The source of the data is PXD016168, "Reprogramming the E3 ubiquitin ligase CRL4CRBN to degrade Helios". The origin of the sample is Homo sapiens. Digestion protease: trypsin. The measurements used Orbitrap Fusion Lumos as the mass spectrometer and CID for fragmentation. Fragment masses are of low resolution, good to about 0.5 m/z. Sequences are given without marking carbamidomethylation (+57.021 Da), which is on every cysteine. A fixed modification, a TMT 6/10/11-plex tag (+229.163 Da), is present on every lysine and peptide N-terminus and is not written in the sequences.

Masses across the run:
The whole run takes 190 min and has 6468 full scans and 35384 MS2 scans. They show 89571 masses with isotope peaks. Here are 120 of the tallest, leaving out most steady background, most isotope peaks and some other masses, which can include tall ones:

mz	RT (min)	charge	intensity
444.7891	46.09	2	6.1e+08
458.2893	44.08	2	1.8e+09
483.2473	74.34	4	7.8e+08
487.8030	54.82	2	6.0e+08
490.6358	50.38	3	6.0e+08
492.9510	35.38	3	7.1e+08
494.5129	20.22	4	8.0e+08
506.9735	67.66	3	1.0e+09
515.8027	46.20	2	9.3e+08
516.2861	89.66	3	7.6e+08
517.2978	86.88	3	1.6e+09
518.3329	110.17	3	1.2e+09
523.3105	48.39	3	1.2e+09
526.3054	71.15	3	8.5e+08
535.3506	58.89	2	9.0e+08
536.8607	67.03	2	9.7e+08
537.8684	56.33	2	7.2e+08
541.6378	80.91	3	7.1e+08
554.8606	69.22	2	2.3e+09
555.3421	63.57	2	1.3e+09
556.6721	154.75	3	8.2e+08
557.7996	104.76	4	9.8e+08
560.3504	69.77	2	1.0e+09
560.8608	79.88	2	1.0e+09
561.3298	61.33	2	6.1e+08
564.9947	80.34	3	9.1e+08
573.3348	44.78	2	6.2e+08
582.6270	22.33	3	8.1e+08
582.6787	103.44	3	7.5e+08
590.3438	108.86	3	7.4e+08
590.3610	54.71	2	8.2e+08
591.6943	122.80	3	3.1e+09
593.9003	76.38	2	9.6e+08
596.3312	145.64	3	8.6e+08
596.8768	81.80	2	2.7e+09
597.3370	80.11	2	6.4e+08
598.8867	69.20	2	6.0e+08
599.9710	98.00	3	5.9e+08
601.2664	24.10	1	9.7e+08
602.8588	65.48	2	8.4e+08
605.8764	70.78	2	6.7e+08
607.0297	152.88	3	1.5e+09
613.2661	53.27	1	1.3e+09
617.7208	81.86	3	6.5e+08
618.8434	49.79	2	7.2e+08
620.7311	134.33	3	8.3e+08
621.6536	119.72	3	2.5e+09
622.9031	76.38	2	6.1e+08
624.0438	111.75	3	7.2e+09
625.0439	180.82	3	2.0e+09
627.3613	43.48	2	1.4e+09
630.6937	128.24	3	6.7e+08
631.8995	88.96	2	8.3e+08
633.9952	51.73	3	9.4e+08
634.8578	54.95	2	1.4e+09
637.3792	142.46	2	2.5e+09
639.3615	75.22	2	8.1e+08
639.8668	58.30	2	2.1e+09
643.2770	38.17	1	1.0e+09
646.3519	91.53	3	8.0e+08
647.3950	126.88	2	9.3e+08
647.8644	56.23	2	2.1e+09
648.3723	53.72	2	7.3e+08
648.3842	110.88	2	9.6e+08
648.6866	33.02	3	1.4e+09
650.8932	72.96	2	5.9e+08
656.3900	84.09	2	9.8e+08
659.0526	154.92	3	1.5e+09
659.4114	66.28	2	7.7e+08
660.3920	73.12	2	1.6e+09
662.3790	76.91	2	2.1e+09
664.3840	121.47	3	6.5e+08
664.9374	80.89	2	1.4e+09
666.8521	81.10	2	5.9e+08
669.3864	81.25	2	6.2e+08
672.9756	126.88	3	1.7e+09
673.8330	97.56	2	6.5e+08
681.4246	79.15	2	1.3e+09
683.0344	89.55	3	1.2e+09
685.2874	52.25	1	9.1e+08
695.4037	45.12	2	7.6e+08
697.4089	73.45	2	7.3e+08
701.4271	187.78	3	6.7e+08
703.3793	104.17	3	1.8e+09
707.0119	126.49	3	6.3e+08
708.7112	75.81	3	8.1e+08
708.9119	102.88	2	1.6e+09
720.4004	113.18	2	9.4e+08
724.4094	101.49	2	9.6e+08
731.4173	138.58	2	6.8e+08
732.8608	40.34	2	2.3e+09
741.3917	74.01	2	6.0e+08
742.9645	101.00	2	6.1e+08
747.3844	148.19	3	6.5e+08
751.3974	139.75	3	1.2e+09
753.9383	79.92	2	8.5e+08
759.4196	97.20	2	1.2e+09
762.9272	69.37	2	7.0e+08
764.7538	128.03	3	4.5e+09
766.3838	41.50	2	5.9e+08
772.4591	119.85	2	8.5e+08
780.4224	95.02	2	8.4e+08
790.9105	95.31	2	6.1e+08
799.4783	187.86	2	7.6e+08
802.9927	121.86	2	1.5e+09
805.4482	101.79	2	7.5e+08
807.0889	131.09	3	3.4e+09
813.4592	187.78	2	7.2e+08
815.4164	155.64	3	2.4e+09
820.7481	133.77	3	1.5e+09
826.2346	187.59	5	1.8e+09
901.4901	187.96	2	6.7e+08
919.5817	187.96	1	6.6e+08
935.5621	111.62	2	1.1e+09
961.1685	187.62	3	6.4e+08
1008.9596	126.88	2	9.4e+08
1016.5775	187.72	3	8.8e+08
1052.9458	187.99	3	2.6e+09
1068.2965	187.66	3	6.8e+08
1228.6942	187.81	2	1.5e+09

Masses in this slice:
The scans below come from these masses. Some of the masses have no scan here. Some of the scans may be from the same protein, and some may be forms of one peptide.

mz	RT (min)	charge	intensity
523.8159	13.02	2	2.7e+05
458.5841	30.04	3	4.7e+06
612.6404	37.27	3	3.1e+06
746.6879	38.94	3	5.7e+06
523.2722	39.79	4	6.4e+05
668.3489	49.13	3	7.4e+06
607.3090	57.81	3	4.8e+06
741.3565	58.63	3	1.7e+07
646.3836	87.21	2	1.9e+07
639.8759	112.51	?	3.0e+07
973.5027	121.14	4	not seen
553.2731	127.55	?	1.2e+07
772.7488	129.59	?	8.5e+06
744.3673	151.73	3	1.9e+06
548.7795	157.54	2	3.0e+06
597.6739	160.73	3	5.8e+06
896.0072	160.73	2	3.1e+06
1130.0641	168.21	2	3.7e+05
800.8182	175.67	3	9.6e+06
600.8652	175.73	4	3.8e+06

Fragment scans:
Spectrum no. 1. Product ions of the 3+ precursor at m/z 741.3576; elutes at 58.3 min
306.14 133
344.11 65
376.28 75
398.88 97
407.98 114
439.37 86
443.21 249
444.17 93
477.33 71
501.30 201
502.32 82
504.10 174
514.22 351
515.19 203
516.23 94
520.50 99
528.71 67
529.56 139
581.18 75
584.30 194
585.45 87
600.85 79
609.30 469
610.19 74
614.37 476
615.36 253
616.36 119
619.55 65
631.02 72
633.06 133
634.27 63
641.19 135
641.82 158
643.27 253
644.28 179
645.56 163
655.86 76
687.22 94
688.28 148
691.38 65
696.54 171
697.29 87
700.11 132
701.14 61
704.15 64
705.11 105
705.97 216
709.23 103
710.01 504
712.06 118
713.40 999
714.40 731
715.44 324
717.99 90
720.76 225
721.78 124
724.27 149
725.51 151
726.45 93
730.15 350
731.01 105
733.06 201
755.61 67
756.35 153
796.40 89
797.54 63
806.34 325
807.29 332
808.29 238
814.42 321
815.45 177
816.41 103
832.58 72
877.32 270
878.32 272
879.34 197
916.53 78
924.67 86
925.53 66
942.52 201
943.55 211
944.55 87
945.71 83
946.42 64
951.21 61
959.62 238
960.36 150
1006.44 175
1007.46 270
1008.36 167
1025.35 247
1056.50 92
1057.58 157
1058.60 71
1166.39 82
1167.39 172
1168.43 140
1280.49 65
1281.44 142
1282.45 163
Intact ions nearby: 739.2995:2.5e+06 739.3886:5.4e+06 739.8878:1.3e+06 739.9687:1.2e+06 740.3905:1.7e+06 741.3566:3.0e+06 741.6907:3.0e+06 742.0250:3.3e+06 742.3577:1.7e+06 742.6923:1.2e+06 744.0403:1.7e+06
Rank 1: AAELVTQNCEAYEAHMR, high
From: Selenocysteine lyase (SCLY, Q96I15)
Interpreted peaks:
y2	306.14
y7++	439.37
y3	443.21
y3 isotope	444.17
b3	501.30
b3 isotope	502.32
y12+++ or y8++	504.10
y4	514.22
b8++	528.71
b9++	609.30
b4	614.37
b4 isotope	615.36
y5	643.27
b5	713.40
y6	806.34
b6	814.42
b6 isotope	815.45
y7	877.32
b7	942.52
y8	1006.44
b8	1056.50
y9	1166.39
y10	1280.49

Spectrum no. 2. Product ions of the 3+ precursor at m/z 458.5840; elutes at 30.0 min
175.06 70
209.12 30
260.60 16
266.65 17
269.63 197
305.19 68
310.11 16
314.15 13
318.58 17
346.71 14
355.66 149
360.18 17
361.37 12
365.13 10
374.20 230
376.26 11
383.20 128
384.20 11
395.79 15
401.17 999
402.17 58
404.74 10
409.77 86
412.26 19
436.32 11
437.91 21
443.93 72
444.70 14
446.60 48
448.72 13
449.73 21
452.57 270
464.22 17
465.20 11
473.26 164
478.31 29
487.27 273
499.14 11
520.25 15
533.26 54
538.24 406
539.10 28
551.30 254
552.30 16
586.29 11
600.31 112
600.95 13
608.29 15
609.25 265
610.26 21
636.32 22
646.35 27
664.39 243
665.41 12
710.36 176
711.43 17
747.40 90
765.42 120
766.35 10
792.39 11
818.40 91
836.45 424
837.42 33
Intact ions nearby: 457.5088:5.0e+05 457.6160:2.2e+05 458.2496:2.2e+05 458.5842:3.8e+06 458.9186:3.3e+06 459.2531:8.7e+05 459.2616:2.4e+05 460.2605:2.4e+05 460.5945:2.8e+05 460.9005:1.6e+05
Rank 1: FSSITAHPER, high
From: General transcription factor 3C polypeptide 2 (GTF3C2, Q8WUA4)
Interpreted peaks:
y1	175.06
y4++	269.63
y5++	305.19
y6++	355.66
b5-H2O++	374.20
b5++ or y3-H2O	383.20
y3	401.17
y3 isotope	402.17
b6-H2O++	409.77
parent-H2O+++	452.57
b7-H2O++	478.31
b7++	487.27
b3-H2O	533.26
y4	538.24
y4 isotope	539.10
b3	551.30
b3 isotope	552.30
b9++	600.31
y5	609.25
y5 isotope	610.26
a4	636.32
b4-H2O	646.35
b4	664.39
b4 isotope	665.41
y6	710.36
y6 isotope	711.43
b5-H2O	747.40
b5	765.42
b5 isotope	766.35
b6-H2O	818.40
b6	836.45
b6 isotope	837.42

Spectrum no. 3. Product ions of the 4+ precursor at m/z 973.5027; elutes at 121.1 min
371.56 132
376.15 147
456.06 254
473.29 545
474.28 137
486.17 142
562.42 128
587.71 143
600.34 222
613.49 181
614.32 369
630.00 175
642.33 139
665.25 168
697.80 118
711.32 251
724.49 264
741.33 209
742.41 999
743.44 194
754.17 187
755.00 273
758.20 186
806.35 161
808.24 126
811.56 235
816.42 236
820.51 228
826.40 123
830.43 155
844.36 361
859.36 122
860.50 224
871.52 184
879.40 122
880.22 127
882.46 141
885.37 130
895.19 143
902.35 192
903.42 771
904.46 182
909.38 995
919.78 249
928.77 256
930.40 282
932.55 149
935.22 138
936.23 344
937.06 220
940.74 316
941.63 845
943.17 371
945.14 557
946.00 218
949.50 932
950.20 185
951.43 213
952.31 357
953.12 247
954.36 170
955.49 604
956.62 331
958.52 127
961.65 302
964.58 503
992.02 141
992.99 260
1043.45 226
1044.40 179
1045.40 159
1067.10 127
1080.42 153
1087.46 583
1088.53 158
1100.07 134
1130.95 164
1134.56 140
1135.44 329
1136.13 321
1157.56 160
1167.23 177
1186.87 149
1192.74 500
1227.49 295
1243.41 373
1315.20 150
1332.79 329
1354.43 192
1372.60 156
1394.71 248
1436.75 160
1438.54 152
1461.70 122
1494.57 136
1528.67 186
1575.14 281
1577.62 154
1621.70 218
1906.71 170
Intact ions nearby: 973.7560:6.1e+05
Rank 1: SQEELSPSPPLLNPSTPQSTESQPTTGEPATPK, high
From: MSL complex subunit 3 (MSL3, Q8N5Y2)
Interpreted peaks:
y1	376.15
y2	473.29
y2 isotope	474.28
y10++	614.32
y5	742.41
y5 isotope	743.44
b5	816.42
y6	871.52
b6-H2O	885.37
b6	903.42
b6 isotope	904.46
y17++	992.99
y18++	1043.45
b8	1087.46
b8 isotope	1088.53
y20++	1135.44
y21++	1192.74
y10	1227.49
b23++	1332.79
y24++	1354.43
b11	1394.71
b28++	1575.14
b13	1621.70

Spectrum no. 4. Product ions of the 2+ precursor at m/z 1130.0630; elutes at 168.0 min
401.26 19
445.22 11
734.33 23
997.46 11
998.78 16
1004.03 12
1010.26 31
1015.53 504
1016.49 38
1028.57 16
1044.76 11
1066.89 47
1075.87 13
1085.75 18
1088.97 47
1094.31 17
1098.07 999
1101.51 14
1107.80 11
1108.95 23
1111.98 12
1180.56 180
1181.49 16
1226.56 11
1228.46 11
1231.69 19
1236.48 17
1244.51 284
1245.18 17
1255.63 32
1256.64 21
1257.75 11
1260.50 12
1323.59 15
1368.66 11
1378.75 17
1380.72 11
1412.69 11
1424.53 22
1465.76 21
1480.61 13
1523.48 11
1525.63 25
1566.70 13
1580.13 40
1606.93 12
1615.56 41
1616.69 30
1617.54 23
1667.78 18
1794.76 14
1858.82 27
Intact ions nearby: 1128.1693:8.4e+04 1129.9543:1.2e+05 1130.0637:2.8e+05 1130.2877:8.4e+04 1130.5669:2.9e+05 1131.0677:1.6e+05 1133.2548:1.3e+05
Rank 1: SQM[Oxidation]TTSFTDPAISMDLLR, high
From: Deoxynucleotidyltransferase terminal-interacting protein 1 (DNTTIP1, Q9H147)
Interpreted peaks:
y3	401.26
y6	734.33
y9	1015.53
y9 isotope	1016.49
b9-H2O	1226.56
b9	1244.51
b10-H2O	1323.59
y13	1465.76
b12	1525.63
b15	1858.82

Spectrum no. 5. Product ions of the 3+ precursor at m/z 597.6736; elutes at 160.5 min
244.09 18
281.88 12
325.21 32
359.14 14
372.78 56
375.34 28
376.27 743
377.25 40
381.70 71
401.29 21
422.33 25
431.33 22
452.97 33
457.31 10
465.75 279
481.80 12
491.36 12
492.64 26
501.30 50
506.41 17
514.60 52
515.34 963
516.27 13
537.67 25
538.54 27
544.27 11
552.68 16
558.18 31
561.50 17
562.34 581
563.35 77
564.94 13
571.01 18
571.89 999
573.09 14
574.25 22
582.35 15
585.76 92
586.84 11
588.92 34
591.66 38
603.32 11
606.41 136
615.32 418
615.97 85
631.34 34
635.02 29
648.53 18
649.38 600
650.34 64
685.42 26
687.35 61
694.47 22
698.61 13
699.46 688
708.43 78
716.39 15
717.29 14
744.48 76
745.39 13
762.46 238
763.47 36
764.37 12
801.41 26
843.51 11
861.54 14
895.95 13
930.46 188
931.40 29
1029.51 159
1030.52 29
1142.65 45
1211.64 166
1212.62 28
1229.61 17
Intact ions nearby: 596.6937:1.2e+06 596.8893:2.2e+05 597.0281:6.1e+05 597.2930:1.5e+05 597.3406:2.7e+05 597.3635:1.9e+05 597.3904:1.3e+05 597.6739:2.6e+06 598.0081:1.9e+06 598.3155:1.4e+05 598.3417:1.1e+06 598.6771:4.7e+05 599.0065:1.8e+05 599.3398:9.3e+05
Rank 1: TNEINEVLSWK, high
From: MSL complex subunit 3 (MSL3, Q8N5Y2) (or a close relative)
Interpreted peaks:
y3++	325.21
y1	376.27
y1 isotope	377.25
y4++	381.70
b5++	401.29
y5-H2O++	422.33
y5++	431.33
b6++	465.75
b7++	515.34
y2	562.34
y2 isotope	563.35
b8++	571.89
b3	574.25
b9-H2O++	606.41
b9++	615.32
y3-H2O	631.34
y3	649.38
y3 isotope	650.34
b4	687.35
b10-H2O++	699.46
b10++	708.43
y4-H2O	744.48
y4-H2O isotope	745.39
y4	762.46
y4 isotope	763.47
b5	801.41
y5	861.54
b6	930.46
b6 isotope	931.40
b7	1029.51
b7 isotope	1030.52
b8	1142.65
b9-H2O	1211.64
b9	1229.61

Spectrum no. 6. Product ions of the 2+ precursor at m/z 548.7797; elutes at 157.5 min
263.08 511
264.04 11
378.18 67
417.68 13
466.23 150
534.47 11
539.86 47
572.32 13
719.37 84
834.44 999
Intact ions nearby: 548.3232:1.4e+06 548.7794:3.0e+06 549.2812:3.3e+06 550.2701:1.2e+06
Rank 1: VDQFDPF, high
From: DNA primase small subunit (PRIM1, P49642)
Interpreted peaks:
y2	263.08
y3	378.18
parent-H2O++	539.86
b3	572.32
b4	719.37
b5	834.44

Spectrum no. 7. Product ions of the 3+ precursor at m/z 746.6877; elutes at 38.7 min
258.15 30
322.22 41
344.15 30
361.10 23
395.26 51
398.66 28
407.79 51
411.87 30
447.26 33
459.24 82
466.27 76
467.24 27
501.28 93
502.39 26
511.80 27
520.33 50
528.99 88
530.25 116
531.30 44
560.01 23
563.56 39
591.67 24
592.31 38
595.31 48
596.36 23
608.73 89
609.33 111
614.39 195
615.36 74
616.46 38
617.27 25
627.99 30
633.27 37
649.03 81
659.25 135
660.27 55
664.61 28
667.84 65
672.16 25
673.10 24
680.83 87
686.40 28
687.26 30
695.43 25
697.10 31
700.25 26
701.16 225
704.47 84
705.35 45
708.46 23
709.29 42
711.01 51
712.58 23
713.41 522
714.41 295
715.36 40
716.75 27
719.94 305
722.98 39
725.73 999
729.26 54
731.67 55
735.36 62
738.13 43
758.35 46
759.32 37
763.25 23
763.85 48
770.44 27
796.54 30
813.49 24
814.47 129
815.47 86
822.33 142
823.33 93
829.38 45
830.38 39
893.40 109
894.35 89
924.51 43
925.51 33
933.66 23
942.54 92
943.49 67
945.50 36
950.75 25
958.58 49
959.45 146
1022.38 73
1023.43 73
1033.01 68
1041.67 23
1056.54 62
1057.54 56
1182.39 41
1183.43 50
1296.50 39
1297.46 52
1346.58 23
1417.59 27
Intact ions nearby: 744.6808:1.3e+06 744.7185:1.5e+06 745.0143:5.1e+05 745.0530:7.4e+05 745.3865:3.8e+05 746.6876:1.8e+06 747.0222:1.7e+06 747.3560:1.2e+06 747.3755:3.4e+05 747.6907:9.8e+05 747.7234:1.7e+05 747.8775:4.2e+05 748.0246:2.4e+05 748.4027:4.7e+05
Relative to scan 1, this peptide measures about 15.99 Da heavier. Recurring here: that scan's b3, b4, b5, b6, b7, b8 and b8++. Moved by the same mass: that scan's y2 to 322.22, y3 to 459.24, y4 to 530.25, y5 to 659.25, y6 to 822.33.
Rank 1: AAELVTQNCEAYEAHM[Oxidation]R, high
From: Selenocysteine lyase (SCLY, Q96I15)
Interpreted peaks:
y2	322.22
y3	459.24
b3	501.28
b3 isotope	502.39
y8++	511.80
b8++	528.99
y4	530.25
y4 isotope	531.30
b9++	608.73
b4	614.39
b4 isotope	615.36
y10++	649.03
y5	659.25
y5 isotope	660.27
b5-H2O	695.43
b5	713.41
b5 isotope	714.41
b6	814.47
b6 isotope	815.47
y6	822.33
y6 isotope	823.33
y7	893.40
b7-H2O	924.51
b7	942.54
b7 isotope	943.49
b15++	959.45
y8	1022.38
b8	1056.54
y9	1182.39
y10	1296.50

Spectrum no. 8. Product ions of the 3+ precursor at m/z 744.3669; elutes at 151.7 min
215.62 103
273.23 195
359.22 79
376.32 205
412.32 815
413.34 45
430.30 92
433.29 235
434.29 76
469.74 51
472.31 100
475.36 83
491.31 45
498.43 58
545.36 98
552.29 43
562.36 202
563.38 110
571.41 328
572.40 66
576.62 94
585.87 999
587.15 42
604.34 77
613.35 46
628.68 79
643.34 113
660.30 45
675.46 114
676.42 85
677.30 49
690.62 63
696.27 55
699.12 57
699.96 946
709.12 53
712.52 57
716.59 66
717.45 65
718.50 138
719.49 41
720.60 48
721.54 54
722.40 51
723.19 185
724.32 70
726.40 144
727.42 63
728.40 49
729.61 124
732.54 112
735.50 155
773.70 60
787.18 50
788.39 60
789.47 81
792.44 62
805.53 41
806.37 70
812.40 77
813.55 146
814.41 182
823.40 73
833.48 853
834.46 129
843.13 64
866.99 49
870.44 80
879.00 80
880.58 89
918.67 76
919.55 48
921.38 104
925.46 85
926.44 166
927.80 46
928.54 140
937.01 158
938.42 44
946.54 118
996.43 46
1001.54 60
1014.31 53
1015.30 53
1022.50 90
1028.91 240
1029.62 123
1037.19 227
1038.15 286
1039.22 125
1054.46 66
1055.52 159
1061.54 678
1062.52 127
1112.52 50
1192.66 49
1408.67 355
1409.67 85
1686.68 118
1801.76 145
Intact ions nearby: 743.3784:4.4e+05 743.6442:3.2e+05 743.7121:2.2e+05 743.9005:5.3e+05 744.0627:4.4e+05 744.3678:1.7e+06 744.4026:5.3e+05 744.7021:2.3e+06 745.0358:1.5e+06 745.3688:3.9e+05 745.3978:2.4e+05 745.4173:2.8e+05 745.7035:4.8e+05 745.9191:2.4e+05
Rank 1: ELVFDIDMTDYDDVRR, high
From: DNA primase small subunit (PRIM1, P49642)
Interpreted peaks:
y3++	215.62
y4++	273.23
b1	359.22
y3-H2O or y6++	412.32
y3	430.30
y7++	469.74
b2	472.31
y4	545.36
b3	571.41
b3 isotope	572.40
y9++	585.87
y10++ or y5-NH3	643.34
y5	660.30
y11++	699.96
b4	718.50
b4 isotope	719.49
y6-NH3	806.37
y6	823.40
b5	833.48
b5 isotope	834.46
y14++	880.58
y7-NH3	921.38
y15++	937.01
y7	938.42
b6	946.54
y8-NH3	1022.50
b15++	1028.91
b7	1061.54
b7 isotope	1062.52
b8	1192.66
b10	1408.67
b10 isotope	1409.67
b12	1686.68
b13	1801.76

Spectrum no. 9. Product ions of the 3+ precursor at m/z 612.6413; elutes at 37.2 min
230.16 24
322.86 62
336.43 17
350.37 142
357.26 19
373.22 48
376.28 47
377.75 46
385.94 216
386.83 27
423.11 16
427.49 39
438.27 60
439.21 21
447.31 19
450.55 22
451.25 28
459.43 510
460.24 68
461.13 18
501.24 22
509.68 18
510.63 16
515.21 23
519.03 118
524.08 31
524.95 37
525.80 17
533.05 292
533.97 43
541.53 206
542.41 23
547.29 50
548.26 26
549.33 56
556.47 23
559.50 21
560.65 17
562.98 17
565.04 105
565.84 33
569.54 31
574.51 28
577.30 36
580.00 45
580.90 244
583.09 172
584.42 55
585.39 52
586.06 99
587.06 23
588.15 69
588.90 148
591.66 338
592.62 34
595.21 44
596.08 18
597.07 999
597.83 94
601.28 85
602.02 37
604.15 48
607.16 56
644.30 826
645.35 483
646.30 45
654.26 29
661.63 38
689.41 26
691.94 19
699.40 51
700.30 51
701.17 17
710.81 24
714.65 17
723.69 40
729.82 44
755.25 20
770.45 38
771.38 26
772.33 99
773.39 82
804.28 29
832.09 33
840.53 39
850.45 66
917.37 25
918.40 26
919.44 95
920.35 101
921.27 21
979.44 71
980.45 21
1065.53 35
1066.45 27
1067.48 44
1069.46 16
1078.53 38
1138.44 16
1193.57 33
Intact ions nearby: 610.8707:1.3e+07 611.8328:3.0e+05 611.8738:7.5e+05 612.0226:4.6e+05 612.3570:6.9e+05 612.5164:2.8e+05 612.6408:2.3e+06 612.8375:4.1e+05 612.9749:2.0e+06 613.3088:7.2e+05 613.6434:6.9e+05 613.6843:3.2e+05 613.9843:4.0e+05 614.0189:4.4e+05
Rank 1: AHFNAM[Oxidation]FQPSSPTR, high
From: General transcription factor 3C polypeptide 2 (GTF3C2, Q8WUA4)
Interpreted peaks:
b4++	350.37
y3	373.22
b5++	385.94
b2	438.27
b2 isotope	439.21
b6++	459.43
b7++	533.05
y5	547.29
b8++	597.07
y6	644.30
b4	699.40
b5	770.45
y7	772.33
b6	917.37
y8	919.44

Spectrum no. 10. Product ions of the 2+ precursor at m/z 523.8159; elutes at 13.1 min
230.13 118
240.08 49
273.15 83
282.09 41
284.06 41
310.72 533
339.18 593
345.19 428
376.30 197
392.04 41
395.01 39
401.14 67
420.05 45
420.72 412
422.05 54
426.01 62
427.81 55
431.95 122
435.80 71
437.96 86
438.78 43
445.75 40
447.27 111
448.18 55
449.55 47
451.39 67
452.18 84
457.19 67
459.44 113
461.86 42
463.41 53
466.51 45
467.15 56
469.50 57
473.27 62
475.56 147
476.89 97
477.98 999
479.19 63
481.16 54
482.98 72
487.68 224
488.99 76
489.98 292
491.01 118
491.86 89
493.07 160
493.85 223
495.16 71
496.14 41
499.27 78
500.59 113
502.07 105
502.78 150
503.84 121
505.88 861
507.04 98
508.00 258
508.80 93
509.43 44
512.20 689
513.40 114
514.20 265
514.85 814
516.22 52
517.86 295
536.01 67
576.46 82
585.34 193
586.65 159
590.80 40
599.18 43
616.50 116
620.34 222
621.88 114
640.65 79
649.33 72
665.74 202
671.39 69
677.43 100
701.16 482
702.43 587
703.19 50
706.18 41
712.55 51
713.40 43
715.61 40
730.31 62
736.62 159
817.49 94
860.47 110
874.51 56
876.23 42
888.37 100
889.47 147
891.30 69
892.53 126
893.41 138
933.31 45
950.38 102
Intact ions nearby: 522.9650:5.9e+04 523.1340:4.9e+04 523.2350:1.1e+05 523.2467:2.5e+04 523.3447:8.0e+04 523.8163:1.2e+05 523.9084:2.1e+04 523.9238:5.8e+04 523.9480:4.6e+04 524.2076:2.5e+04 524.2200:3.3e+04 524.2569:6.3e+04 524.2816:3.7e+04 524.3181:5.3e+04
Rank 1: unknown

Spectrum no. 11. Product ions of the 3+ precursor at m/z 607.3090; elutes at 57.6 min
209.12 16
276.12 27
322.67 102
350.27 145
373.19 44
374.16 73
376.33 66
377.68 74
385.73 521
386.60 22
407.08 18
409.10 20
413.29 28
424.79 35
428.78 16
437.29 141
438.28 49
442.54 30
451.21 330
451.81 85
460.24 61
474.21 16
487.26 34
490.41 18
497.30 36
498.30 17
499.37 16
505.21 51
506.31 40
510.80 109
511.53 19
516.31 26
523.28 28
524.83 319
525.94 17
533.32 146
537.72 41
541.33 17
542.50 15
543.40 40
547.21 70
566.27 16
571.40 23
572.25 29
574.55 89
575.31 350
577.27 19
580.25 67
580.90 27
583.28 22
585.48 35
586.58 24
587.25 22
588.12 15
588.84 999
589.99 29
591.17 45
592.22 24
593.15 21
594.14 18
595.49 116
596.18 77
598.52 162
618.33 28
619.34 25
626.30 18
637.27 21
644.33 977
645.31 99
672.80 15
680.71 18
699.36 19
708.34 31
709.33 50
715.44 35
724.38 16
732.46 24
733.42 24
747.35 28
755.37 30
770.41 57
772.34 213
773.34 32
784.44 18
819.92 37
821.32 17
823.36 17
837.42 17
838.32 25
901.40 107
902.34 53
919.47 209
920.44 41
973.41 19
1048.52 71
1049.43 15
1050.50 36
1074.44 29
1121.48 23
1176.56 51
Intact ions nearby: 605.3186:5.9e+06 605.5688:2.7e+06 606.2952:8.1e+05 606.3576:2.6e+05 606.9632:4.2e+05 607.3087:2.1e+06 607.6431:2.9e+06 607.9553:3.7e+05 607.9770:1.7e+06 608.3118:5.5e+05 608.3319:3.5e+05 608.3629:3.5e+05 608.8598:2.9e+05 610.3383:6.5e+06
Against scan 9, this peptide measures about 16.00 Da lighter. The peaks in common include scan 9's b4++, b5, b5++, y3, y5, y6, y7 and y8. Shifted by that mass, divided by the ion's charge: that scan's b6 to 901.40, b6++ to 451.21, b7++ to 524.83, b8++ to 588.84.
Rank 1: AHFNAMFQPSSPTR, high
From: General transcription factor 3C polypeptide 2 (GTF3C2, Q8WUA4)
Interpreted peaks:
y2	276.12
y6++	322.67
b4++	350.27
y3	373.19
b5++	385.73
b6++	451.21
b7++	524.83
y5	547.21
b8++	588.84
y11++	618.33
b9++	637.27
y6	644.33
y6 isotope	645.31
y7-NH3	755.37
b5	770.41
y7	772.34
y7 isotope	773.34
b6	901.40
b6 isotope	902.34
y8	919.47
y8 isotope	920.44
b7	1048.52
b7 isotope	1049.43
y9	1050.50
y10	1121.48
b8	1176.56

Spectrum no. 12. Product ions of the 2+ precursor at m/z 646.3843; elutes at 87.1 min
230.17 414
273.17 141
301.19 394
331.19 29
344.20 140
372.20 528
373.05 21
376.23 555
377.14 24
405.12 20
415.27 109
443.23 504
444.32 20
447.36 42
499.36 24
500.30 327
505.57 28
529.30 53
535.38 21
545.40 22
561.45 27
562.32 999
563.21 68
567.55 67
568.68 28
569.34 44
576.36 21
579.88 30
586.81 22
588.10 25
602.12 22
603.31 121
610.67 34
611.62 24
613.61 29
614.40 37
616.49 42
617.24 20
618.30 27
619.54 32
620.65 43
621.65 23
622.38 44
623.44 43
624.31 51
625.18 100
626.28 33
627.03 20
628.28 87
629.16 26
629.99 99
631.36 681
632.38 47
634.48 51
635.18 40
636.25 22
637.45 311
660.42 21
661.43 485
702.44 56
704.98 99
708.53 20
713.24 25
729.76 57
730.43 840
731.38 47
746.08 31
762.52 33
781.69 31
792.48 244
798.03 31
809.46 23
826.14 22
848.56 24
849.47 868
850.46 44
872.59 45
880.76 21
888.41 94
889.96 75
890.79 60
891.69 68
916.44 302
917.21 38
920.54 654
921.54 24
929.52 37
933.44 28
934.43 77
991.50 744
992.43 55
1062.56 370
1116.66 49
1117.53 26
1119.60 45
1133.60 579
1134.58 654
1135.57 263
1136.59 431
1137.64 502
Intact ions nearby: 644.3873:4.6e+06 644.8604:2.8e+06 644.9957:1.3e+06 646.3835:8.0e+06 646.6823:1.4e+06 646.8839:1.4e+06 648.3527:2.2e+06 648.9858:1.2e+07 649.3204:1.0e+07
Rank 1: AAAGMVWK, high
From: Deoxynucleotidyltransferase terminal-interacting protein 1 (DNTTIP1, Q9H147)
Interpreted peaks:
a1	273.17
b1	301.19
a2	344.20
b2	372.20
b2 isotope	373.05
y1	376.23
y1 isotope	377.14
a3	415.27
b3	443.23
b3 isotope	444.32
b4	500.30
y2	562.32
y2 isotope	563.21
a5	603.31
b5	631.36
b5 isotope	632.38
parent-H2O++	637.45
y3	661.43
a6	702.44
b6	730.43
b6 isotope	731.38
y4	792.48
y5	849.47
y5 isotope	850.46
a7	888.41
b7	916.44
y6	920.54
y6 isotope	921.54
y7	991.50
y7 isotope	992.43

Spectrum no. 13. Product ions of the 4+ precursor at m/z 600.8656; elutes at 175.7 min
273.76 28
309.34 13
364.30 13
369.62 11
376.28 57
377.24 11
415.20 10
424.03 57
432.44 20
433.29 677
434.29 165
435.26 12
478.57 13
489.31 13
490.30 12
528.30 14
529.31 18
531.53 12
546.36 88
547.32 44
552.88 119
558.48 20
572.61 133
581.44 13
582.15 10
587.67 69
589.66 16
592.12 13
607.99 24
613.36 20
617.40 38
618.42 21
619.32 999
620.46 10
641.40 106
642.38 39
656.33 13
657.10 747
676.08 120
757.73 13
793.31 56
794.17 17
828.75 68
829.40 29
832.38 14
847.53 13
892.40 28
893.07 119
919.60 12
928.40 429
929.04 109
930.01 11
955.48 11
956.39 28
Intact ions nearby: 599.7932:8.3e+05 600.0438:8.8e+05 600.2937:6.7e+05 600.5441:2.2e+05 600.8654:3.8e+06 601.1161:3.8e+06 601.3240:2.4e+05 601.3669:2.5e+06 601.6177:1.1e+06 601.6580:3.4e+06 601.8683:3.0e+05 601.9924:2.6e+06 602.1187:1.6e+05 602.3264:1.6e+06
Rank 1: VAAGLPPILVHTDAAQALGK, high
From: Selenocysteine lyase (SCLY, Q96I15)
Interpreted peaks:
y3++	273.76
y1	376.28
y1 isotope	377.24
y2	433.29
y2 isotope	434.29
y3	546.36
y4	617.40
b5	641.40
b5 isotope	642.38
b15++	828.75
b16++	892.40
b17++	928.40

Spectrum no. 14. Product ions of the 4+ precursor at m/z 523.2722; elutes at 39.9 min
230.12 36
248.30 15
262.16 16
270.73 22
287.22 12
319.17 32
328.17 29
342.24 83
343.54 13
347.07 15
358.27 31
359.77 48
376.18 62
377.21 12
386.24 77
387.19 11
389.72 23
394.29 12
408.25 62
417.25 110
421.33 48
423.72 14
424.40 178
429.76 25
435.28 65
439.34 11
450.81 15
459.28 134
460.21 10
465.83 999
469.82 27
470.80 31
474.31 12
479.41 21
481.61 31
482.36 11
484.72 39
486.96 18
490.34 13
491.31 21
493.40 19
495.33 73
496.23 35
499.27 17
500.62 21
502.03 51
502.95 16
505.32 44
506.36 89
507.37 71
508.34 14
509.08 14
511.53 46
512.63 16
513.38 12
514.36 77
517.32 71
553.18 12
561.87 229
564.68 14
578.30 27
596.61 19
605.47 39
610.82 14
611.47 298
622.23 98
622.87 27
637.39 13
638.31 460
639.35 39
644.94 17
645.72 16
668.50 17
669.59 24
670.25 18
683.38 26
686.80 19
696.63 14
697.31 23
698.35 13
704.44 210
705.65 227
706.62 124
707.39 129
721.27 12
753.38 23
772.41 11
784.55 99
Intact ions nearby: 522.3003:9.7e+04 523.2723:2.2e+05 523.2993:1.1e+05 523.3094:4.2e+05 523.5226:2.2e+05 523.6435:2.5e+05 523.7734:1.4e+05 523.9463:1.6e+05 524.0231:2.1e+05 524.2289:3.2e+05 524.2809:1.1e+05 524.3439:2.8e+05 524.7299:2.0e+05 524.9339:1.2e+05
Rank 1: GVHCWVCDESVRK, high
From: DNA primase small subunit (PRIM1, P49642)
Interpreted peaks:
b4++	342.24
y1	376.18
y1 isotope	377.21
b2	386.24
b2 isotope	387.19
y5++	424.40
a3	495.33
b3-H2O	505.32
y7++	561.87
y8++	611.47
b8++	622.23
b4	683.38
y9++	704.44
y10++	784.55

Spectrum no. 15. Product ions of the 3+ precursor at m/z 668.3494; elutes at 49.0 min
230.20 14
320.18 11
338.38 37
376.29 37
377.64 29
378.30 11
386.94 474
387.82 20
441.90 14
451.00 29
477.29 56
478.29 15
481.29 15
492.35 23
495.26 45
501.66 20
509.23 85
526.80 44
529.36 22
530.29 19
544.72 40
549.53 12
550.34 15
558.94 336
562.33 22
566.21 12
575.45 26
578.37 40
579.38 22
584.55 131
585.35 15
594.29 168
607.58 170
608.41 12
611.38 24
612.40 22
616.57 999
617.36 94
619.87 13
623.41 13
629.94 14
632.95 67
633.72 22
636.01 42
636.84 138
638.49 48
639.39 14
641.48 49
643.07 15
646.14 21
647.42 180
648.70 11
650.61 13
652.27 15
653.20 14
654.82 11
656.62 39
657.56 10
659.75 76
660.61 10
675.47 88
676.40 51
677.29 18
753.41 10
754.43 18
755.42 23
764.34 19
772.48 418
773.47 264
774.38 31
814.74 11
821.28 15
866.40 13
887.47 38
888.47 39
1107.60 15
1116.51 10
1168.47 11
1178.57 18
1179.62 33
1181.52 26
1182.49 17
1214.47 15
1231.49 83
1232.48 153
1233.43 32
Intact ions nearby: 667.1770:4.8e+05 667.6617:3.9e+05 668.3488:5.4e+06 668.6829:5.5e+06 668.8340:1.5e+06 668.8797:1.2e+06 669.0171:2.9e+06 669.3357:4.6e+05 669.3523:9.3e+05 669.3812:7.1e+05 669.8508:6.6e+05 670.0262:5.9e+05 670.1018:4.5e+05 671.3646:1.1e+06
Rank 1: WLHSM[Oxidation]TDDPPTTK, high
From: NADH dehydrogenase [ubiquinone] 1 alpha subcomplex subunit 12 (NDUFA12, Q9UI09)
Interpreted peaks:
y4++	338.38
y1	376.29
y5++	386.94
y2	477.29
y2 isotope	478.29
b2	529.36
b7++	558.94
y3	578.37
b8-H2O++	607.58
b8++	616.57
a3	638.49
y4	675.47
y4 isotope	676.40
y5	772.48
y5 isotope	773.47
y6	887.47
b8	1231.49
y9-H2O	1232.48
y9-H2O isotope	1233.43

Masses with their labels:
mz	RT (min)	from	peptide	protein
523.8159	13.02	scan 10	unlabelled	-
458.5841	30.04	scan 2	FSSITAHPER	GTF3C2
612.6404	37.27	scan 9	AHFNAM[Oxidation]FQPSSPTR	GTF3C2
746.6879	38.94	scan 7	AAELVTQNCEAYEAHM[Oxidation]R	SCLY
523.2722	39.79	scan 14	GVHCWVCDESVRK	PRIM1
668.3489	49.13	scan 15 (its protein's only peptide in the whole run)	WLHSM[Oxidation]TDDPPTTK	NDUFA12 (rests on one peptide)
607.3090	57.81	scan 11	AHFNAMFQPSSPTR	GTF3C2
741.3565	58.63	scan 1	AAELVTQNCEAYEAHMR	SCLY
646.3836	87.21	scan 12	AAAGMVWK	DNTTIP1
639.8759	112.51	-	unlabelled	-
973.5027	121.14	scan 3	SQEELSPSPPLLNPSTPQSTESQPTTGEPATPK	MSL3
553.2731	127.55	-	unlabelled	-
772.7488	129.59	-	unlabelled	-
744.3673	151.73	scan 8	ELVFDIDMTDYDDVRR	PRIM1
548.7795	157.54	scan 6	VDQFDPF	PRIM1
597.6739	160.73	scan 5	TNEINEVLSWK	MSL3 (or a close relative)
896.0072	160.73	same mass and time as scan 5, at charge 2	TNEINEVLSWK	MSL3 (or a close relative)
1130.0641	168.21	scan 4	SQM[Oxidation]TTSFTDPAISMDLLR	DNTTIP1
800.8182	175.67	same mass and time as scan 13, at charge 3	VAAGLPPILVHTDAAQALGK	SCLY
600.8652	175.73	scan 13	VAAGLPPILVHTDAAQALGK	SCLY

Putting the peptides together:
- Scans 1, 7 and 13: 2 peptides of Selenocysteine lyase (SCLY, Q96I15). These scans cover residues 221-240 and 308-324 of its 445 residues.
- Scans 2, 9 and 11: 2 peptides of General transcription factor 3C polypeptide 2 (GTF3C2, Q8WUA4). These scans cover residues 377-386 and 883-896 of its 911 residues.
- Scans 3 and 5: 2 peptides of MSL complex subunit 3 (MSL3, Q8N5Y2). These scans cover residues 304-336 and 422-432 of its 521 residues. 1 of the peptides could also come from a close relative.
- Scans 4 and 12: 2 peptides of Deoxynucleotidyltransferase terminal-interacting protein 1 (DNTTIP1, Q9H147). These scans cover residues 54-71 and 181-188 of its 329 residues.
- Scans 6, 8 and 14: 3 peptides of DNA primase small subunit (PRIM1, P49642). These scans cover residues 105-120, 164-176 and 339-345 of its 420 residues.